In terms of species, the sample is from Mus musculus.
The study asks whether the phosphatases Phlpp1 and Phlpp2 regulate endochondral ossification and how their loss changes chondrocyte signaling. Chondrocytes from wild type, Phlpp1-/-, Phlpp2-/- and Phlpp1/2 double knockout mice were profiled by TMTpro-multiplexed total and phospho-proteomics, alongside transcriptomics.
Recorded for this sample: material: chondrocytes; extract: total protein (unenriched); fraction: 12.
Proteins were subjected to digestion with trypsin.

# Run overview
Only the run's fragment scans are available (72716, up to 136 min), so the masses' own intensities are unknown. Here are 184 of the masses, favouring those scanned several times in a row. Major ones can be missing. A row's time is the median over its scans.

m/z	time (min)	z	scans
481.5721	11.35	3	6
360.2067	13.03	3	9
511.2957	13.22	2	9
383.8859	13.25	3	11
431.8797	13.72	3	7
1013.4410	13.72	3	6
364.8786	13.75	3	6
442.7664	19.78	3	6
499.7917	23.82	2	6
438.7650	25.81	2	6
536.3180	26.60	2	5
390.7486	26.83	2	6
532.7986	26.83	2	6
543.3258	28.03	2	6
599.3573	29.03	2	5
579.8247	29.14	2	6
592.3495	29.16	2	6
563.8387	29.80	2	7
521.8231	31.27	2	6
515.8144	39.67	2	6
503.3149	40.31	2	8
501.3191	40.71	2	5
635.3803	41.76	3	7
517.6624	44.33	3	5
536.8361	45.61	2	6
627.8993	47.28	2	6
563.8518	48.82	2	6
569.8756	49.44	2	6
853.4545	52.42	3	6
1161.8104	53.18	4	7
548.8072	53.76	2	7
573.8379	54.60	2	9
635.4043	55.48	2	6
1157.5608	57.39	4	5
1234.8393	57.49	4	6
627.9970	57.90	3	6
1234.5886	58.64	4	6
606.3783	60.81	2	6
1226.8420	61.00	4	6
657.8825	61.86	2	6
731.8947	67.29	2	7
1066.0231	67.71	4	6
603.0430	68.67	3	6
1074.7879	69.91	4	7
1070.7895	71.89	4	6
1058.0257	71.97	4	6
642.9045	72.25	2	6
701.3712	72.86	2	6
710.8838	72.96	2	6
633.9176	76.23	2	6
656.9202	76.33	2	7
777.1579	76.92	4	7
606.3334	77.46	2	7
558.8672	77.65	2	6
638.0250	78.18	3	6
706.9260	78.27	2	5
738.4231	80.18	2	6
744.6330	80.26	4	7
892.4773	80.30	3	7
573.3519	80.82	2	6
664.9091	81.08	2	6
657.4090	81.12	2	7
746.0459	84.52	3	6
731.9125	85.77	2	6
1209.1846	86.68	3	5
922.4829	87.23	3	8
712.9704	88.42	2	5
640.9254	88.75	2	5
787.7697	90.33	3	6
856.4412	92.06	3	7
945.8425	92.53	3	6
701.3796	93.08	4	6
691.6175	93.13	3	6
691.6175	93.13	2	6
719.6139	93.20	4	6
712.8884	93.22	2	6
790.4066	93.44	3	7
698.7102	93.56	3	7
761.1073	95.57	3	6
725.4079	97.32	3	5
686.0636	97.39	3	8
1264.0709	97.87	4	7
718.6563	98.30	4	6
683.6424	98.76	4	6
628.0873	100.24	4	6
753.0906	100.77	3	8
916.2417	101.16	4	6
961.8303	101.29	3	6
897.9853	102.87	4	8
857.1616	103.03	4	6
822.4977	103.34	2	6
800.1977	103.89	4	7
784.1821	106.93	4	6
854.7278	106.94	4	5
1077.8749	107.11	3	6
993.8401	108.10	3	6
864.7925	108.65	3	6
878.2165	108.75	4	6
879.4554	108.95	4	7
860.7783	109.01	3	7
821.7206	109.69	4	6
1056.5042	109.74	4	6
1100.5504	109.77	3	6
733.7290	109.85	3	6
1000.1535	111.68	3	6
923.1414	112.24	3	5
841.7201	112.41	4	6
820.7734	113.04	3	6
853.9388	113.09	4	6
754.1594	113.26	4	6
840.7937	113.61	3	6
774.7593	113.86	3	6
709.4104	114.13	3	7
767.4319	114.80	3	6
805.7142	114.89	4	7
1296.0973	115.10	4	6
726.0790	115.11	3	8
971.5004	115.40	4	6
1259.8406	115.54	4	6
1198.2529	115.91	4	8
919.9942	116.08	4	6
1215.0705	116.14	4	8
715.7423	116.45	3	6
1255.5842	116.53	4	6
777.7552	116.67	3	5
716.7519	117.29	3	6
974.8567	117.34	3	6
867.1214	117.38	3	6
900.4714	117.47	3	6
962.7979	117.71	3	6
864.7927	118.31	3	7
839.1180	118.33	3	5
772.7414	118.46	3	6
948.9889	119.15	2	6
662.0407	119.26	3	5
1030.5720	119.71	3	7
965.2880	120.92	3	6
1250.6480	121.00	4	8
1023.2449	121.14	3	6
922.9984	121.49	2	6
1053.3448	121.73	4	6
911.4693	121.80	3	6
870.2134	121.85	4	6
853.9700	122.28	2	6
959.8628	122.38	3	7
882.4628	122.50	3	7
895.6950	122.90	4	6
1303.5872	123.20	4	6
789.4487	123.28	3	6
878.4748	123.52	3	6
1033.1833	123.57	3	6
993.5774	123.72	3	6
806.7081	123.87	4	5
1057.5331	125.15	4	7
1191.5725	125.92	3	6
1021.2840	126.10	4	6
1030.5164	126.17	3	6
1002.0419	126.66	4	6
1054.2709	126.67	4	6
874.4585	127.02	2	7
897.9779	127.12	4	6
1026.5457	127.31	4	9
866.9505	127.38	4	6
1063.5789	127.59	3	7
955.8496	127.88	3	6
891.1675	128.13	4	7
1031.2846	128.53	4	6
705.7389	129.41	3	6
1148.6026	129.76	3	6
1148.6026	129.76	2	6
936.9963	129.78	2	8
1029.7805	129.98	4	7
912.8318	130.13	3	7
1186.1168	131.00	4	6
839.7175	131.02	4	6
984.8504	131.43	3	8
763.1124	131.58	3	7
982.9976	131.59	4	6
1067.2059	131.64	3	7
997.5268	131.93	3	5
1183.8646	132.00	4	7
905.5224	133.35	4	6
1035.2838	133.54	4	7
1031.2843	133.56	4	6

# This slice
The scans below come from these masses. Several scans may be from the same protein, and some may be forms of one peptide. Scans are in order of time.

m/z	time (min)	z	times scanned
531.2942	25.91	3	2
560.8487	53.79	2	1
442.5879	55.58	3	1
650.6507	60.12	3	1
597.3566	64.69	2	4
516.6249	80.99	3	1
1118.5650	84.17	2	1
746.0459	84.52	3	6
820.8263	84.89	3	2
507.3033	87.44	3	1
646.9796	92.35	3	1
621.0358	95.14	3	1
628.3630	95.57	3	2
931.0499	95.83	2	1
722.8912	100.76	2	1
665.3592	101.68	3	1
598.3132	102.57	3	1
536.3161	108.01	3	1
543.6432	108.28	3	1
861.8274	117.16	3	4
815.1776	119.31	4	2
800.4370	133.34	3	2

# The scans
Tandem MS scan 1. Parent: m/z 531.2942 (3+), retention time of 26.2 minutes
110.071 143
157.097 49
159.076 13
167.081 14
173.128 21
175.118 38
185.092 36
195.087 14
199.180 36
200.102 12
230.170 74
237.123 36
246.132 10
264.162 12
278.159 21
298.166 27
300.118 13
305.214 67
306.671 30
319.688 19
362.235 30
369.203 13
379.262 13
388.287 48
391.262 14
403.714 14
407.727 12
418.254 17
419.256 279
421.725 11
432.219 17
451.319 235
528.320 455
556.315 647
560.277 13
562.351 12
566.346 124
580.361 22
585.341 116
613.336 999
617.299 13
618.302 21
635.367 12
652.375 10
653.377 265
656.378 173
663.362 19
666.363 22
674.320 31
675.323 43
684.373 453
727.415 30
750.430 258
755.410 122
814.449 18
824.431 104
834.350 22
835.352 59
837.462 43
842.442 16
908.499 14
Ions assigned:
451.319 → y1
566.346 → y2
653.377 → y3
750.430 → y4
837.462 → y5
908.499 → y6
362.235 → b1
419.256 → b2
556.315 → b3
613.336 → b4
684.373 → b5
755.410 → b6
842.442 → b7
421.725 → b7++
635.367 → y3-H2O
298.166 → b4-H2O++
666.363 → b5-H2O
369.203 → b6-H2O++
824.431 → b7-H2O
391.262 → a2
528.320 → a3
585.341 → a4
656.378 → a5
727.415 → a6
814.449 → a7
157.097 → internal-SP-CO
159.076 → internal-AS
167.081 → internal-SP-H2O
185.092 → internal-SP
195.087 → internal-GH
200.102 → internal-GAA
300.118 → internal-PSD
110.071 → imm. H
305.214 → cleaved tag
Leading candidate: [TMTpro]-GGHGAASPSDK[TMTpro]
Confidence: 99%

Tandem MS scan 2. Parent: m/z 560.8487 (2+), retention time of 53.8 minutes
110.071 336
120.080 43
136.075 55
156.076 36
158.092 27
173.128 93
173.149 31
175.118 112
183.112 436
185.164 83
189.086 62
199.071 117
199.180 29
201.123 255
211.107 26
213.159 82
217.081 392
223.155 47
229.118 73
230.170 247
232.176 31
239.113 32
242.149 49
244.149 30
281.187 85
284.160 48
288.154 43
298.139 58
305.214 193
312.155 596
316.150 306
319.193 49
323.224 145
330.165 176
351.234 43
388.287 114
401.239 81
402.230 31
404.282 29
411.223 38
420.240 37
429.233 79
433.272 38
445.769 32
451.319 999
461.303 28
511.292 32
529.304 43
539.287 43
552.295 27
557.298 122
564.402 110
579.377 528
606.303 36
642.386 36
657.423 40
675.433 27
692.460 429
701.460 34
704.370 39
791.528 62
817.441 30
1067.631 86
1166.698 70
Ions assigned:
451.319 → y1
579.377 → y2
692.460 → y3
791.528 → y4
201.123 → b2
330.165 → b3
429.233 → b4
675.433 → y3-NH3
183.112 → b2-H2O
312.155 → b3-H2O
411.223 → b4-H2O
173.128 → a2
401.239 → a4
185.164 → internal-VL-CO
189.086 → internal-SE-CO
199.071 → internal-SE-H2O
211.107 → internal-EV-H2O
213.159 → internal-VL
217.081 → internal-SE
229.118 → internal-EV
242.149 → internal-LQ
298.139 → internal-SEV-H2O
316.150 → internal-SEV
305.214 → cleaved tag
Leading candidate: ISEVLQK[TMTpro]
Confidence: 98%

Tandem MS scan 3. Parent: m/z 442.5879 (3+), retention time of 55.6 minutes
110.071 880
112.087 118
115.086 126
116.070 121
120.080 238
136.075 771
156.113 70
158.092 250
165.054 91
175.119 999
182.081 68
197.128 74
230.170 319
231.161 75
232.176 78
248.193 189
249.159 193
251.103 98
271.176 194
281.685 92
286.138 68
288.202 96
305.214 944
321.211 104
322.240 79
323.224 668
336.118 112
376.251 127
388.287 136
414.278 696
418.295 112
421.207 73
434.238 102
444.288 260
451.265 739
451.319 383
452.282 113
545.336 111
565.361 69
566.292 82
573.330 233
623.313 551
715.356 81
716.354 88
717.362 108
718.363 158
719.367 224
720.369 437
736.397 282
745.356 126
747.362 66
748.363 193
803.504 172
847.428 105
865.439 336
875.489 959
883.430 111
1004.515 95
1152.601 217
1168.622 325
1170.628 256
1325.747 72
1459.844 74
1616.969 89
Ions assigned:
175.119 → y1
288.202 → y2
451.265 → y3
566.292 → y4
623.313 → y5
736.397 → y6
865.439 → y7
231.161 → b1++
875.489 → b5
158.092 → y1-NH3
271.176 → y2-NH3
434.238 → y3-NH3
719.367 → y6-NH3
847.428 → y7-H2O
573.330 → b2-NH3
1325.747 → precursor
286.138 → internal-IGD
336.118 → internal-GDY
112.087 → imm. R-NH3
136.075 → imm. Y
305.214 → cleaved tag
Leading candidate: [TMTpro]-REIGDYIR
Confidence: 99%

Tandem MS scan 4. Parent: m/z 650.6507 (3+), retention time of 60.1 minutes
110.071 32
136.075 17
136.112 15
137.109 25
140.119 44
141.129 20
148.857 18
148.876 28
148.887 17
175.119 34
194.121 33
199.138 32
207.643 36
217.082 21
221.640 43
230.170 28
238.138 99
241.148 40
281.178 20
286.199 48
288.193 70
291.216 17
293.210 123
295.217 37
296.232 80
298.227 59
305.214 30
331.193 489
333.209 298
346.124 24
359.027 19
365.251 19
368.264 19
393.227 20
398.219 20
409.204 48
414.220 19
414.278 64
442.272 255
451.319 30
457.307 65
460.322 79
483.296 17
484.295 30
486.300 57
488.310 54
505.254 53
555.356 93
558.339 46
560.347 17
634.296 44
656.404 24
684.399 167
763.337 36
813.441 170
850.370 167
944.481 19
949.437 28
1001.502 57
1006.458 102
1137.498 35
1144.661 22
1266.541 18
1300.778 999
Ions assigned:
175.119 → y1
505.254 → y4
634.296 → y5
763.337 → y6
850.370 → y7
949.437 → y8
1006.458 → y9
1137.498 → y10
1266.541 → y11
442.272 → b1
221.640 → b1++
555.356 → b2
684.399 → b3
813.441 → b4
944.481 → b5
1001.502 → b6
398.219 → b4-H2O++
414.278 → a1
656.404 → a3
346.124 → internal-SEE
110.071 → imm. H
305.214 → cleaved tag
Leading candidate: [TMTpro]-HLEEMGVSEEMQAR
Confidence: 99%

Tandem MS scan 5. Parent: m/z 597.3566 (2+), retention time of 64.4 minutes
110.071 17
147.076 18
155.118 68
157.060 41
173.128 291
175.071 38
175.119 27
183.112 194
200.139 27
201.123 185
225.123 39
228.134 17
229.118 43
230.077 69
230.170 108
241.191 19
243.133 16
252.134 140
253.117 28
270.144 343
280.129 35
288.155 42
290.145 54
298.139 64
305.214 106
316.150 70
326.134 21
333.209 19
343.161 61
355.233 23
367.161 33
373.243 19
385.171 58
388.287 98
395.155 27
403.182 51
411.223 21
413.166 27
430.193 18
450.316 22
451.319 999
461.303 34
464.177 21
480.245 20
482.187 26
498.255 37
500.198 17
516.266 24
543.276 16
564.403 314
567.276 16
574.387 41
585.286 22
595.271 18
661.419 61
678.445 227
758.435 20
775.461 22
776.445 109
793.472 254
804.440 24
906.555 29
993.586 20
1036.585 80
Ions assigned:
451.319 → y1
564.403 → y2
678.445 → y3
793.472 → y4
906.555 → y5
993.586 → y6
201.123 → b2
288.155 → b3
516.266 → b5
661.419 → y3-NH3
775.461 → y4-H2O
776.445 → y4-NH3
183.112 → b2-H2O
270.144 → b3-H2O
498.255 → b5-H2O
173.128 → a2
147.076 → internal-SS-CO
157.060 → internal-SS-H2O
175.071 → internal-SS
200.139 → internal-NL-CO
228.134 → internal-NL
229.118 → internal-LD
230.077 → internal-DN
298.139 → internal-SLD-H2O
316.150 → internal-SLD
343.161 → internal-LDN
403.182 → internal-SSLD
430.193 → internal-SLDN
305.214 → cleaved tag
Leading candidate: LSSLDNLK[TMTpro]
Confidence: 99%

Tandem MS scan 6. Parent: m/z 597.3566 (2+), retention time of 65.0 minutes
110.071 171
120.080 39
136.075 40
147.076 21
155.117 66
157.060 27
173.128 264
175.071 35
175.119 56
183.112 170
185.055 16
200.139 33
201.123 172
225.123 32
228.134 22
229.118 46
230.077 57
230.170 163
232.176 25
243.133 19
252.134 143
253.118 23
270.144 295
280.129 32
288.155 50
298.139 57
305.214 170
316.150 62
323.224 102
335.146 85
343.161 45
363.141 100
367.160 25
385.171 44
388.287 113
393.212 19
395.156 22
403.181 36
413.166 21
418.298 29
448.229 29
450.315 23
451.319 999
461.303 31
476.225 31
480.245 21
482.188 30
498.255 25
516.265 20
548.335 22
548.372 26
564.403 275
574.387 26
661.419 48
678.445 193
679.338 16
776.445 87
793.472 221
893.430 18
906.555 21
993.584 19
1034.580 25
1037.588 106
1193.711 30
Same precursor as scan 5. The peaks in common include scan 5's b3, b5, y1, y2, y3, y4, y5 and y6.
Ions assigned:
451.319 → y1
564.403 → y2
678.445 → y3
793.472 → y4
906.555 → y5
993.584 → y6
201.123 → b2
288.155 → b3
516.265 → b5
661.419 → y3-NH3
776.445 → y4-NH3
183.112 → b2-H2O
270.144 → b3-H2O
498.255 → b5-H2O
173.128 → a2
1193.711 → precursor
147.076 → internal-SS-CO
157.060 → internal-SS-H2O
175.071 → internal-SS
200.139 → internal-NL-CO
228.134 → internal-NL
229.118 → internal-LD
230.077 → internal-DN
298.139 → internal-SLD-H2O
316.150 → internal-SLD
343.161 → internal-LDN
403.181 → internal-SSLD
305.214 → cleaved tag
Leading candidate: LSSLDNLK[TMTpro]
Confidence: 99%

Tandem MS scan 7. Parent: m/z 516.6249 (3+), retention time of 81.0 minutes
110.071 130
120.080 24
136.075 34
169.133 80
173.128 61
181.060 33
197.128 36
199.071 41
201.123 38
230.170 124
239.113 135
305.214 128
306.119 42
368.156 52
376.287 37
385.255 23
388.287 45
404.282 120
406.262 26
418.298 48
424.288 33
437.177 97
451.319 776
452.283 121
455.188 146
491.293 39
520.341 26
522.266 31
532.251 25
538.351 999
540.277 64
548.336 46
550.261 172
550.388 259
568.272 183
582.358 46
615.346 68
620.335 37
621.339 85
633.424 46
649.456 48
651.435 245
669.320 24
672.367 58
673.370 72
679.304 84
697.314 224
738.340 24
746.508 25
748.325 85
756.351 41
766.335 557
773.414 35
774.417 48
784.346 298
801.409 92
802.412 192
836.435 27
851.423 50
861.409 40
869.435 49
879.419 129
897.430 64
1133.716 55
Ions assigned:
451.319 → y1
538.351 → y2
651.435 → y3
239.113 → b2
368.156 → b3
455.188 → b4
568.272 → b5
697.314 → b6
784.346 → b7
897.430 → b8
520.341 → y2-H2O
633.424 → y3-H2O
746.508 → y4-H2O
437.177 → b4-H2O
550.261 → b5-H2O
679.304 → b6-H2O
766.335 → b7-H2O
879.419 → b8-H2O
540.277 → b10-H2O++
669.320 → a6
756.351 → a7
869.435 → a8
173.128 → internal-SL-CO
201.123 → internal-SL
110.071 → imm. H
305.214 → cleaved tag
Leading candidate: HTESLESLLSK[TMTpro]
Confidence: 99%

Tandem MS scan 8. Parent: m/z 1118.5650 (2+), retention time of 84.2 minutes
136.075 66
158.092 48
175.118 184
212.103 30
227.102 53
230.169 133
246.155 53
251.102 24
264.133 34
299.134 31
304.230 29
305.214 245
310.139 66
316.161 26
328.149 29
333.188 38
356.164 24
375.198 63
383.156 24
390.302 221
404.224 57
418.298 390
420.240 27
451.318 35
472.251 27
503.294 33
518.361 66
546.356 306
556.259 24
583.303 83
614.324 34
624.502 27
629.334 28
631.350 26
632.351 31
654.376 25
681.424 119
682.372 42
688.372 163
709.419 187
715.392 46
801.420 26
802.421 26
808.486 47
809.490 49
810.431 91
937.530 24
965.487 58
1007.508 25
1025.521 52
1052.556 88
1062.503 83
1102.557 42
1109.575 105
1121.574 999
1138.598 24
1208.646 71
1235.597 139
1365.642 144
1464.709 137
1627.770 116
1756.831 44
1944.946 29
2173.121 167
Ions assigned:
175.118 → y1
246.155 → y2
333.188 → y3
404.224 → y4
503.294 → y5
631.350 → y6
418.298 → b1
546.356 → b2
709.419 → b3
808.486 → b4
937.530 → b5
1052.556 → b6
1109.575 → b7
1208.646 → b8
158.092 → y1-NH3
316.161 → y3-NH3
614.324 → y6-NH3
801.420 → y8-CH4SO
1235.597 → y12-CH4SO
390.302 → a1
518.361 → a2
681.424 → a3
136.075 → imm. Y
305.214 → cleaved tag
802.421 → y8-CH4SO iso1
809.490 → b4 iso1
Leading candidate: [TMTpro]-LQYVEDGVYSM[Oxidation]QVASAR
Confidence: 99%

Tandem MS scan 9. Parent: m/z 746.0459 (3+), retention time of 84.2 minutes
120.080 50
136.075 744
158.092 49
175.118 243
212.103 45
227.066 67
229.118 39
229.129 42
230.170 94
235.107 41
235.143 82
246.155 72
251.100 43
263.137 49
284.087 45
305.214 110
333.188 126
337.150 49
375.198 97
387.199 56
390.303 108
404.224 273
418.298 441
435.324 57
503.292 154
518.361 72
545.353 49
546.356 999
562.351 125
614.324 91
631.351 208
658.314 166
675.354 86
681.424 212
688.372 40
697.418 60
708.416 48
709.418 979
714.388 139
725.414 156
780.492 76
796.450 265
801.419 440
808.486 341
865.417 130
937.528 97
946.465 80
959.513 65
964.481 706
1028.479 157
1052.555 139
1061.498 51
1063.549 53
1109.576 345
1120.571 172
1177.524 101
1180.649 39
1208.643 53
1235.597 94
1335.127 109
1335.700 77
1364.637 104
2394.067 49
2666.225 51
Same neutral mass as scan 8, at another charge and at about the same time. Recurring here: that scan's b7, b8, y1, y2, y3, y4, y5 and y6.
Ions assigned:
175.118 → y1
246.155 → y2
333.188 → y3
404.224 → y4
503.292 → y5
631.351 → y6
865.417 → y8
1028.479 → y9
418.298 → b1
546.356 → b2
709.418 → b3
808.486 → b4
937.528 → b5
1052.555 → b6
1109.576 → b7
1208.643 → b8
158.092 → y1-NH3
229.129 → y2-NH3
387.199 → y4-NH3
614.324 → y6-NH3
714.388 → y7-CH4SO
801.419 → y8-CH4SO
964.481 → y9-CH4SO
1063.549 → y10-CH4SO
1120.571 → y11-CH4SO
1235.597 → y12-CH4SO
1364.637 → y13-CH4SO
390.303 → a1
518.361 → a2
681.424 → a3
780.492 → a4
1180.649 → a8
229.118 → internal-VE
235.143 → internal-YV-CO
251.100 → internal-YS
263.137 → internal-YV
136.075 → imm. Y
305.214 → cleaved tag
Leading candidate: [TMTpro]-LQYVEDGVYSM[Oxidation]QVASAR
Confidence: 99%

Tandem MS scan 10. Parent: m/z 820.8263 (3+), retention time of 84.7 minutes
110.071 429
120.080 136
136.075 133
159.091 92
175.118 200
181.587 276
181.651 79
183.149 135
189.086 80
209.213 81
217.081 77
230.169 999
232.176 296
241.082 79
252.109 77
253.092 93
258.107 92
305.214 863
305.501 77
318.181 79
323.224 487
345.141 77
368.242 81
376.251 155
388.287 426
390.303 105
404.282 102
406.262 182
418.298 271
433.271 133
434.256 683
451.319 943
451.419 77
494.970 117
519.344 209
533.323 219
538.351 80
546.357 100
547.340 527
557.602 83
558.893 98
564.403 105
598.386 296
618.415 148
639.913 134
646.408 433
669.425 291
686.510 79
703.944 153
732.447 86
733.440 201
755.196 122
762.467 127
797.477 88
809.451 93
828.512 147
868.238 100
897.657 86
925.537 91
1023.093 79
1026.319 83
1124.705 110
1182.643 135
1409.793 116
Ions assigned:
451.319 → y1
598.386 → y2
669.425 → y3
797.477 → y4
925.537 → y5
1182.643 → y7
434.256 → b1
547.340 → b2
646.408 → b3
733.440 → b4
639.913 → b6++
703.944 → b7++
828.512 → b5-H2O
406.262 → a1
519.344 → a2
618.415 → a3
120.080 → imm. F
305.214 → cleaved tag
Leading candidate: [TMTpro]-ELVSLK[TMTpro]QEQQAFK[TMTpro]
Confidence: 99%

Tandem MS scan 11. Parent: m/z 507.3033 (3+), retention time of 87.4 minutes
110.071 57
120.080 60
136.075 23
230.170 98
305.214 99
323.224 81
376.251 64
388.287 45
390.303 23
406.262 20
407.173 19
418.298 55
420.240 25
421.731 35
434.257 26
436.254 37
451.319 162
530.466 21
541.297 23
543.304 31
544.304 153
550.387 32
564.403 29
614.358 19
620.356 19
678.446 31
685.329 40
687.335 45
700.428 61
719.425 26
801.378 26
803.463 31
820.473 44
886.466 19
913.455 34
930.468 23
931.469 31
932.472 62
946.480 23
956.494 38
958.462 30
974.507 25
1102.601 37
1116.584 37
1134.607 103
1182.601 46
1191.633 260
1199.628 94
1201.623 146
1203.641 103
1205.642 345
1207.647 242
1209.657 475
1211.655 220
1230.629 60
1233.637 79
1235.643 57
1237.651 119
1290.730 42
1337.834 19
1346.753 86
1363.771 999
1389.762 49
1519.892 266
Ions assigned:
451.319 → y1
564.403 → y2
678.446 → y3
1102.601 → y7
418.298 → b1
956.494 → b6
390.303 → a1
1519.892 → precursor
305.214 → cleaved tag
Leading candidate: [TMTpro]-LSSLDNLK[TMTpro] with a sodium ion in place of a proton (+21.982 Da); the site is not settled
Confidence: 40%

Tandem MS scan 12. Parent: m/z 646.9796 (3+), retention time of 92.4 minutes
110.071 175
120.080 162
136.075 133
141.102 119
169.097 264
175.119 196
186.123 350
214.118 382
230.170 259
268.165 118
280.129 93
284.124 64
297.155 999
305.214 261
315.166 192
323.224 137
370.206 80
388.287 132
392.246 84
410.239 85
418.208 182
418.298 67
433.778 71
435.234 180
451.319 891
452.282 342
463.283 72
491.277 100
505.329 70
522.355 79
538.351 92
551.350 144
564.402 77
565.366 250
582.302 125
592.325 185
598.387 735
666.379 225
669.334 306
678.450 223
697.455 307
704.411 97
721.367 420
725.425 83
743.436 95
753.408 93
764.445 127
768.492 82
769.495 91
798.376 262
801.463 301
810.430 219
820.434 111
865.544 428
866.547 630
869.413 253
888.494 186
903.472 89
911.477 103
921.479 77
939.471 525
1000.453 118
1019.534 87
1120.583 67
Ions assigned:
175.119 → y1
435.234 → y3
582.302 → y4
669.334 → y5
798.376 → y6
869.413 → y7
1000.453 → y8
452.282 → b1
551.350 → b2
666.379 → b3
753.408 → b4
810.430 → b5
939.471 → b6
418.208 → y3-NH3
911.477 → a6
120.080 → imm. F
136.075 → imm. Y
305.214 → cleaved tag
Leading candidate: [TMTpro]-FVDSGEMAESFPYR
Confidence: 99%

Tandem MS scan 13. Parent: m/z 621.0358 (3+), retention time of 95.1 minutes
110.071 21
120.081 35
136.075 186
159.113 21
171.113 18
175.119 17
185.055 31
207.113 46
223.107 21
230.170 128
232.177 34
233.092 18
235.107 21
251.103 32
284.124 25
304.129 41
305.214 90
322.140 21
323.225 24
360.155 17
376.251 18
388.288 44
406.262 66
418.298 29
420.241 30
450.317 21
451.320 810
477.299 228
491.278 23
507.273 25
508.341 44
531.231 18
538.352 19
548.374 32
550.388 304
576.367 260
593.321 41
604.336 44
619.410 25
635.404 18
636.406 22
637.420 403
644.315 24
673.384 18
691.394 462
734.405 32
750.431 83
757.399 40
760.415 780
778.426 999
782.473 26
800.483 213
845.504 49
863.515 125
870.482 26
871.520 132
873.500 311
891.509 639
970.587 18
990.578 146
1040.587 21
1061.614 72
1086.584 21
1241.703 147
Ions assigned:
451.320 → y1
550.388 → y2
637.420 → y3
800.483 → y4
871.520 → y5
970.587 → y6
406.262 → b1
477.299 → b2
576.367 → b3
691.394 → b4
778.426 → b5
891.509 → b6
990.578 → b7
1061.614 → b8
619.410 → y3-H2O
782.473 → y4-H2O
673.384 → b4-H2O
760.415 → b5-H2O
873.500 → b6-H2O
548.374 → a3
750.431 → a5
863.515 → a6
171.113 → internal-AV
207.113 → internal-AY-CO
223.107 → internal-YS-CO
233.092 → internal-YS-H2O
235.107 → internal-AY
251.103 → internal-YS
304.129 → internal-AYS-H2O
322.140 → internal-AYS
136.075 → imm. Y
305.214 → cleaved tag
Leading candidate: [TMTpro]-TAVDSLVAYSVK[TMTpro]
Confidence: 99%

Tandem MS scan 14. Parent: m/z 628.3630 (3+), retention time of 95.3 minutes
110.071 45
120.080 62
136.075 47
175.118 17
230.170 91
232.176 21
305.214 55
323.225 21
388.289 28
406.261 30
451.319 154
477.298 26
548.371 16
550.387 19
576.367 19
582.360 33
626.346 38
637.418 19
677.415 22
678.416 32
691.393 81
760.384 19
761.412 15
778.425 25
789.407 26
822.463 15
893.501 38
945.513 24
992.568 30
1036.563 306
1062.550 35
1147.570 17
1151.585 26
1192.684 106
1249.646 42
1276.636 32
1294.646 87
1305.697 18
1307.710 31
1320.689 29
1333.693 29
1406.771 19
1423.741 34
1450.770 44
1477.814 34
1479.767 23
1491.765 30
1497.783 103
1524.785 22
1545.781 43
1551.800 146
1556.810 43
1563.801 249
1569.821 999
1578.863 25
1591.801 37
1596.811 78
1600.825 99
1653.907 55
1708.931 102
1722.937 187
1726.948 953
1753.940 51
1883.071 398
Ions assigned: none
Leading candidate: no peptide assigned

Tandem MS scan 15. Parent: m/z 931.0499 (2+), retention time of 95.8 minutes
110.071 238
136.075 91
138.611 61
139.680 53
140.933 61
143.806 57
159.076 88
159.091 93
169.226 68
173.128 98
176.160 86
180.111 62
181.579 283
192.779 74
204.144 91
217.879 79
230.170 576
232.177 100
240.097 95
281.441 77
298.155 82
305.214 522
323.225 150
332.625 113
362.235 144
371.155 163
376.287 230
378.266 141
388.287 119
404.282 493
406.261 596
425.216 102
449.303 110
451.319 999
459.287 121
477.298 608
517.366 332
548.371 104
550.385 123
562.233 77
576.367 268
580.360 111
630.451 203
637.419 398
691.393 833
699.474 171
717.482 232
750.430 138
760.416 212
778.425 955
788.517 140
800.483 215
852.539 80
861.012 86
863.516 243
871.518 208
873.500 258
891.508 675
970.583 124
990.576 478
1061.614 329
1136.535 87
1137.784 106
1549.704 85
The same neutral mass as scan 13, in a different charge state. The peaks in common include scan 13's b7, b8, y1, y2, y3, y4, y5 and y6.
Ions assigned:
451.319 → y1
550.385 → y2
637.419 → y3
800.483 → y4
871.518 → y5
970.583 → y6
406.261 → b1
477.298 → b2
576.367 → b3
691.393 → b4
778.425 → b5
891.508 → b6
990.576 → b7
1061.614 → b8
459.287 → b2-H2O
760.416 → b5-H2O
873.500 → b6-H2O
378.266 → a1
449.303 → a2
548.371 → a3
750.430 → a5
863.516 → a6
136.075 → imm. Y
305.214 → cleaved tag
Leading candidate: [TMTpro]-TAVDSLVAYSVK[TMTpro]
Confidence: 99%

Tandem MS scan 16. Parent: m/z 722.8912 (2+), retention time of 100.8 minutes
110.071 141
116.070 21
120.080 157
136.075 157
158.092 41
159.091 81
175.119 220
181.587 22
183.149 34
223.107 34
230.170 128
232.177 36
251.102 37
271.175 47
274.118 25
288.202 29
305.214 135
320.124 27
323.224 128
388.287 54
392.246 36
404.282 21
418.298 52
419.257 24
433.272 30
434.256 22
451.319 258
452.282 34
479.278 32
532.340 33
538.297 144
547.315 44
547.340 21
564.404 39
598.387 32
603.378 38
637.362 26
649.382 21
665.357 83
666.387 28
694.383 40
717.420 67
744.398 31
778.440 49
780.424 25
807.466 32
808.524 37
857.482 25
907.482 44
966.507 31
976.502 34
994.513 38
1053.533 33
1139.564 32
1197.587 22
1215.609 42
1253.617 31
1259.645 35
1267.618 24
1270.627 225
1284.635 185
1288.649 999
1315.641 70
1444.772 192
Ions assigned:
175.119 → y1
288.202 → y2
538.297 → y4
780.424 → y6
966.507 → y7
1053.533 → y8
392.246 → b1
479.278 → b2
665.357 → b3
778.440 → b4
907.482 → b5
994.513 → b6
158.092 → y1-NH3
271.175 → y2-NH3
976.502 → b6-H2O
1139.564 → b7-H2O
637.362 → a3
1444.772 → precursor
136.075 → imm. Y
159.091 → imm. W
305.214 → cleaved tag
Leading candidate: [TMTpro]-SSWLESYLR
Confidence: 99%

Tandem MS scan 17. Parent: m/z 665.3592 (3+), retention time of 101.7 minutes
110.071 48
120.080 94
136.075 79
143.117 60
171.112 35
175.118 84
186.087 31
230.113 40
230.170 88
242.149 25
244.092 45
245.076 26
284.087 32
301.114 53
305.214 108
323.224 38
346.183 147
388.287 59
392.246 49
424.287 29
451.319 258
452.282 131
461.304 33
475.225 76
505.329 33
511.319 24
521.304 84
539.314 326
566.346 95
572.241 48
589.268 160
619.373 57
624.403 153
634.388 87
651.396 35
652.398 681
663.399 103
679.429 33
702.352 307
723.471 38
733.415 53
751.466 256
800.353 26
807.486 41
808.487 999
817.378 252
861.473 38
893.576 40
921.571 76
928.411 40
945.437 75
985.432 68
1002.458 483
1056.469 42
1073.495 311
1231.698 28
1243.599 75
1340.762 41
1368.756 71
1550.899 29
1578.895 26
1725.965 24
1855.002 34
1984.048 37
Ions assigned:
175.118 → y1
346.183 → y3
475.225 → y4
589.268 → y5
702.352 → y6
817.378 → y7
945.437 → y8
1002.458 → y9
1073.495 → y10
1243.599 → y12
452.282 → b1
539.314 → b2
652.398 → b3
751.466 → b4
808.487 → b5
921.571 → b6
572.241 → y5-NH3
800.353 → y7-NH3
928.411 → y8-NH3
985.432 → y9-NH3
1056.469 → y10-NH3
521.304 → b2-H2O
634.388 → b3-H2O
424.287 → a1
511.319 → a2
624.403 → a3
723.471 → a4
893.576 → a6
143.117 → internal-GI-CO
171.112 → internal-GI
186.087 → internal-GQ
242.149 → internal-GIA
244.092 → internal-QD
301.114 → internal-GQD
120.080 → imm. F
305.214 → cleaved tag
Leading candidate: [TMTpro]-FSLVGIAGQDLNEGNR
Confidence: 99%

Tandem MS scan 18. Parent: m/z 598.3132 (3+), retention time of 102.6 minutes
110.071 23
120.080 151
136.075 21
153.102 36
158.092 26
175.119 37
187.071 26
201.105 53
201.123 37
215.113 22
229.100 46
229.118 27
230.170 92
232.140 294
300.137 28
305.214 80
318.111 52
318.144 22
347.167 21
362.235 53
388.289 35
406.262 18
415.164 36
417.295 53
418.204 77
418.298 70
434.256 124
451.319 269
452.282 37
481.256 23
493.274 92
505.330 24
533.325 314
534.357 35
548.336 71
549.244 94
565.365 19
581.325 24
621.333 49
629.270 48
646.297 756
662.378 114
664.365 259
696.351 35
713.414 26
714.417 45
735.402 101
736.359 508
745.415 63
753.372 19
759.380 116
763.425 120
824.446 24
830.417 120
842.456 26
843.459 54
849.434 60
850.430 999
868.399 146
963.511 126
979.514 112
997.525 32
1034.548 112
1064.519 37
Ions assigned:
175.119 → y1
232.140 → y2
347.167 → y3
418.204 → y4
549.244 → y5
646.297 → y6
759.380 → y7
830.417 → y8
434.256 → b1
533.325 → b2
664.365 → b3
735.402 → b4
850.430 → b5
963.511 → b6
1034.548 → b7
158.092 → y1-NH3
215.113 → y2-NH3
629.270 → y6-NH3
406.262 → a1
505.330 → a2
187.071 → internal-AD
201.105 → internal-PM-CO
201.123 → internal-DL-CO
229.100 → internal-PM
229.118 → internal-DL
300.137 → internal-PMA
318.111 → internal-MAD
415.164 → internal-PMAD
305.214 → cleaved tag
Leading candidate: [TMTpro]-EVMADLALPMADGR
Confidence: 99%
Another precursor seems to contribute: [TMTpro]-GMQDLVEDFK[TMTpro], 3+, precursor 597.33. Ions: y1 451.319, b2 493.274, b3 621.333, y3 713.414, b4 736.359, y4 842.456

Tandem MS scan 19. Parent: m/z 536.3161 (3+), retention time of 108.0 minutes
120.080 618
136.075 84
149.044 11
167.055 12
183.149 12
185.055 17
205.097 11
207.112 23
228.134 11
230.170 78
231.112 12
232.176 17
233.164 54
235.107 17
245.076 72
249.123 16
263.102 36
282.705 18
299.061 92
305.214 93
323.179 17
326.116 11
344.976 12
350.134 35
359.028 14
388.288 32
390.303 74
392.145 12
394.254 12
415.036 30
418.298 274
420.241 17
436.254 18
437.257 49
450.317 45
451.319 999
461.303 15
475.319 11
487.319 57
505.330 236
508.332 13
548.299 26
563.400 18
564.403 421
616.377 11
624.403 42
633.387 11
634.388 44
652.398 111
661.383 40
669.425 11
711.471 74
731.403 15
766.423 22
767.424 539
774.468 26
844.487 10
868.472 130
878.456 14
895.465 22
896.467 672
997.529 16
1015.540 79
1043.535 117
Ions assigned:
451.319 → y1
564.403 → y2
282.705 → y2++
711.471 → y3
418.298 → b1
505.330 → b2
652.398 → b3
767.424 → b4
896.467 → b5
1043.535 → b6
487.319 → b2-H2O
634.388 → b3-H2O
878.456 → b5-H2O
390.303 → a1
624.403 → a3
868.472 → a5
1015.540 → a6
207.112 → internal-SF-CO
235.107 → internal-SF
245.076 → internal-DE
263.102 → internal-FD
350.134 → internal-SFD
392.145 → internal-FDE
120.080 → imm. F
305.214 → cleaved tag
Leading candidate: [TMTpro]-ISFDEFIK[TMTpro]
Confidence: 99%

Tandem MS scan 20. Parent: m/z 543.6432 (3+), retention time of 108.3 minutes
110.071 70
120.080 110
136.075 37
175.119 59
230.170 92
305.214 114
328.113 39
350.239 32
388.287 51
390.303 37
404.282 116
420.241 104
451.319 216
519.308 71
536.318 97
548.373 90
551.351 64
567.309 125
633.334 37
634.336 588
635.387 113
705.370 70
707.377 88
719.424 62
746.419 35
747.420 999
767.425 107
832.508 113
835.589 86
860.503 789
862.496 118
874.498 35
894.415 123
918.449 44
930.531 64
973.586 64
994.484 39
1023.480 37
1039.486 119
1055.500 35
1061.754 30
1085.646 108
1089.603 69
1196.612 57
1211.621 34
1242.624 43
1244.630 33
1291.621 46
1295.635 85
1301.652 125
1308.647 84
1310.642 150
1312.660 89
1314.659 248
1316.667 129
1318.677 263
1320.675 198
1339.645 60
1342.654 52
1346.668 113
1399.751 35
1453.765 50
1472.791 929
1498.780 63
Ions assigned:
451.319 → y1
862.496 → y4
1211.621 → y7
767.425 → b4
918.449 → b5
390.303 → a1
120.080 → imm. F
305.214 → cleaved tag
Leading candidate: [TMTpro]-ISFDEFIK[TMTpro] plus a sodium ion in place of a proton (+21.982 Da), site not determined
Confidence: 40%

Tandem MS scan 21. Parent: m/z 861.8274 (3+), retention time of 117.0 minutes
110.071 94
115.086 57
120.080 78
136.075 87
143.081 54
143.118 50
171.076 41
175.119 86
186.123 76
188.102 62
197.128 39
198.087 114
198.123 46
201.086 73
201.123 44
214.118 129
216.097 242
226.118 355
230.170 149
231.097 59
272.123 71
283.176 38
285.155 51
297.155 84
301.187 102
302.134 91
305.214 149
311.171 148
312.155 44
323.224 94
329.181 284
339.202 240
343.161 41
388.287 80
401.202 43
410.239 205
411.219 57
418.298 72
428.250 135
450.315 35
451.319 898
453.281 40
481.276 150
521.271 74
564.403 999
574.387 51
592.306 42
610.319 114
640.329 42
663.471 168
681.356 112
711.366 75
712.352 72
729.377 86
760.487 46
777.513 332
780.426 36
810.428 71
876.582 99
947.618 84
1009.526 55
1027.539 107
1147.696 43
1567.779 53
Ions assigned:
451.319 → y1
564.403 → y2
663.471 → y3
777.513 → y4
876.582 → y5
947.618 → y6
1147.696 → y8
216.097 → b2
329.181 → b3
428.250 → b4
729.377 → b7
1027.539 → b10
760.487 → y4-NH3
198.087 → b2-H2O
311.171 → b3-H2O
312.155 → b3-NH3
410.239 → b4-H2O
411.219 → b4-NH3
640.329 → b6-H2O
711.366 → b7-H2O
712.352 → b7-NH3
810.428 → b8-H2O
1009.526 → b10-H2O
188.102 → a2
301.187 → a3
115.086 → internal-AA-CO
143.081 → internal-AA
186.123 → internal-VN-CO
198.123 → internal-PQ-CO
201.086 → internal-EA
201.123 → internal-VT
214.118 → internal-VN
226.118 → internal-PQ
231.097 → internal-TE
272.123 → internal-AAE
285.155 → internal-AVN
297.155 → internal-QAP
302.134 → internal-TEA
339.202 → internal-PQL
343.161 → internal-AAEA
401.202 → internal-VTEA
481.276 → internal-PQLAA
610.319 → internal-PQLAAE
305.214 → cleaved tag
Leading candidate: NTLVTEAVQAPQLAAEAVNVIK[TMTpro]
Confidence: 99%

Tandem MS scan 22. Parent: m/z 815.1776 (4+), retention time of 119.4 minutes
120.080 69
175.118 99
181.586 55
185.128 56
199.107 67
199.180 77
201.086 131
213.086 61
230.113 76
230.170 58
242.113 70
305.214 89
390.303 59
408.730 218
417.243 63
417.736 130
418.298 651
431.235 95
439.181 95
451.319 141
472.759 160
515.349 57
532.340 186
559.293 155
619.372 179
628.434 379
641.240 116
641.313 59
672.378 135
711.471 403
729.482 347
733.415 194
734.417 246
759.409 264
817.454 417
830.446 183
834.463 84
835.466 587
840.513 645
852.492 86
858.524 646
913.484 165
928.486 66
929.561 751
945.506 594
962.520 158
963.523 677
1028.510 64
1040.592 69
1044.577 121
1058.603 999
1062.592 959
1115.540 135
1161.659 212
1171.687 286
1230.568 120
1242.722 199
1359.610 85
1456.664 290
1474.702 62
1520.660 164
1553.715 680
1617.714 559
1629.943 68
Ions assigned:
175.118 → y1
431.235 → y3
559.293 → y4
672.378 → y5
759.409 → y6
830.446 → y7
1520.660 → y13
1617.714 → y14
418.298 → b1
515.349 → b2
628.434 → b3
729.482 → b4
858.524 → b5
929.561 → b6
1058.603 → b7
1171.687 → b8
1242.722 → b9
913.484 → y8-CH4SO
1028.510 → y9-CH4SO
1115.540 → y10-CH4SO
1230.568 → y11-CH4SO
1359.610 → y12-CH4SO
1456.664 → y13-CH4SO
1553.715 → y14-CH4SO
711.471 → b4-H2O
840.513 → b5-H2O
1040.592 → b7-H2O
390.303 → a1
185.128 → internal-LA
199.107 → internal-TP
201.086 → internal-EA
439.181 → internal-PPED
641.240 → internal-PPEDSD
641.313 → internal-PLTEAE
305.214 → cleaved tag
Leading candidate: [TMTpro]-LPLTEAELALIATPPEDSDM[Oxidation]ASLQQQR
Confidence: 99%

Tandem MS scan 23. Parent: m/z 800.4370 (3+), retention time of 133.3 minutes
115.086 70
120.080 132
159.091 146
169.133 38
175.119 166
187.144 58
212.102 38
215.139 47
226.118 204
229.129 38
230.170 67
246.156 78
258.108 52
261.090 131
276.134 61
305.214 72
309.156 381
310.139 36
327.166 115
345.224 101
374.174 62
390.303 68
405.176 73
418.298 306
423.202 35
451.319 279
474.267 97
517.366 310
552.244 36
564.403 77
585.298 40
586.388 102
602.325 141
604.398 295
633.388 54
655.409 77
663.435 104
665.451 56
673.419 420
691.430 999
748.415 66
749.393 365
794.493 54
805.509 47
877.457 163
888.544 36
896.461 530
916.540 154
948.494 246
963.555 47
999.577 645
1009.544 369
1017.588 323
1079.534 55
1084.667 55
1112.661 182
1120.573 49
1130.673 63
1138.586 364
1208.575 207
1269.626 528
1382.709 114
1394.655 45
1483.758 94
Ions assigned:
175.119 → y1
246.156 → y2
345.224 → y3
474.267 → y4
602.325 → y5
749.393 → y6
896.461 → y7
1009.544 → y8
1138.586 → y9
1269.626 → y10
1382.709 → y11
1483.758 → y12
418.298 → b1
517.366 → b2
604.398 → b3
691.430 → b4
916.540 → b6
1017.588 → b7
1130.673 → b8
229.129 → y2-NH3
585.298 → y5-NH3
1120.573 → y9-H2O
586.388 → b3-H2O
673.419 → b4-H2O
999.577 → b7-H2O
1112.661 → b8-H2O
390.303 → a1
663.435 → a4
888.544 → a6
187.144 → internal-TI-CO
215.139 → internal-TI
226.118 → internal-PQ
258.108 → internal-QE
261.090 → internal-ME
276.134 → internal-FQ
309.156 → internal-PQT-H2O
327.166 → internal-PQT
374.174 → internal-IME
405.176 → internal-FQE
423.202 → internal-FFQ
552.244 → internal-FFQE
120.080 → imm. F
305.214 → cleaved tag
Leading candidate: [TMTpro]-LVSSPQTIMELFFQEVAR
Confidence: 99%

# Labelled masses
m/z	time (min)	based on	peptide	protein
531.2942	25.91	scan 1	[TMTpro]-GGHGAASPSDK[TMTpro]	Ckap4
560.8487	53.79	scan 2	ISEVLQK[TMTpro]	Ckap4
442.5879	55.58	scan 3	[TMTpro]-REIGDYIR	Dkc1
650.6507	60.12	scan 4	[TMTpro]-HLEEMGVSEEMQAR	Ptgis
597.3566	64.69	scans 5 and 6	LSSLDNLK[TMTpro]	Ckap4
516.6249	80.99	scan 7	HTESLESLLSK[TMTpro]	Ckap4
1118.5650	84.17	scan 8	[TMTpro]-LQYVEDGVYSM[Oxidation]QVASAR	Ckap4
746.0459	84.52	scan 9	[TMTpro]-LQYVEDGVYSM[Oxidation]QVASAR	Ckap4
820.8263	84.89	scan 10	[TMTpro]-ELVSLK[TMTpro]QEQQAFK[TMTpro]	Ckap4
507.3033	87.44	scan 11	[TMTpro]-LSSLDNLK[TMTpro], carrying a sodium ion in place of a proton (+21.982 Da) at an undetermined site (only a guess)	Ckap4, if the peptide is right
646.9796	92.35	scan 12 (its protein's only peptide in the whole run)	[TMTpro]-FVDSGEMAESFPYR	Ep300 (rests on one peptide)
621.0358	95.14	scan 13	[TMTpro]-TAVDSLVAYSVK[TMTpro]	Ckap4
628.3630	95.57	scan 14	unlabelled	-
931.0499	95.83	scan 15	[TMTpro]-TAVDSLVAYSVK[TMTpro]	Ckap4
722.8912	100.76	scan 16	[TMTpro]-SSWLESYLR	Ptgis
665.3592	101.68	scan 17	[TMTpro]-FSLVGIAGQDLNEGNR	Lcp1
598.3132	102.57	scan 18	[TMTpro]-EVMADLALPMADGR	Ptgis
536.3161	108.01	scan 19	[TMTpro]-ISFDEFIK[TMTpro]	Lcp1
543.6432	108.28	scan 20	[TMTpro]-ISFDEFIK[TMTpro] and a sodium ion in place of a proton (+21.982 Da), position not fixed by the fragments (only a guess)	Lcp1, if the peptide is right
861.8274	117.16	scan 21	NTLVTEAVQAPQLAAEAVNVIK[TMTpro]	Dkc1
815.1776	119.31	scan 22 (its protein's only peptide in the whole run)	[TMTpro]-LPLTEAELALIATPPEDSDM[Oxidation]ASLQQQR	Plin3 (rests on one peptide)
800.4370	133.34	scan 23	[TMTpro]-LVSSPQTIMELFFQEVAR	Nup160

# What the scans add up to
- Scans 1, 2, 5, 6, 7, 8, 9, 10, 13 and 15: 7 peptides of Cytoskeleton-associated protein 4 (Ckap4, Q8BMK4). These scans cover residues 11-21, 179-185, 307-319, 393-420, 506-513 and 528-539 of its 575 residues. Scan 11 may belong here too.
- Scans 3 and 21: 2 peptides of H/ACA ribonucleoprotein complex subunit DKC1 (Dkc1, Q9ESX5). These scans cover residues 81-88 and 425-446 of its 509 residues.
- Scans 4, 16 and 18: 3 peptides of Prostacyclin synthase (Ptgis, O35074). These scans cover residues 254-276 and 361-374 of its 501 residues.
- Scans 17 and 19: 2 peptides of Plastin-2 (Lcp1, Q61233). These scans cover residues 69-76 and 473-488 of its 627 residues. Scan 20 may belong here too.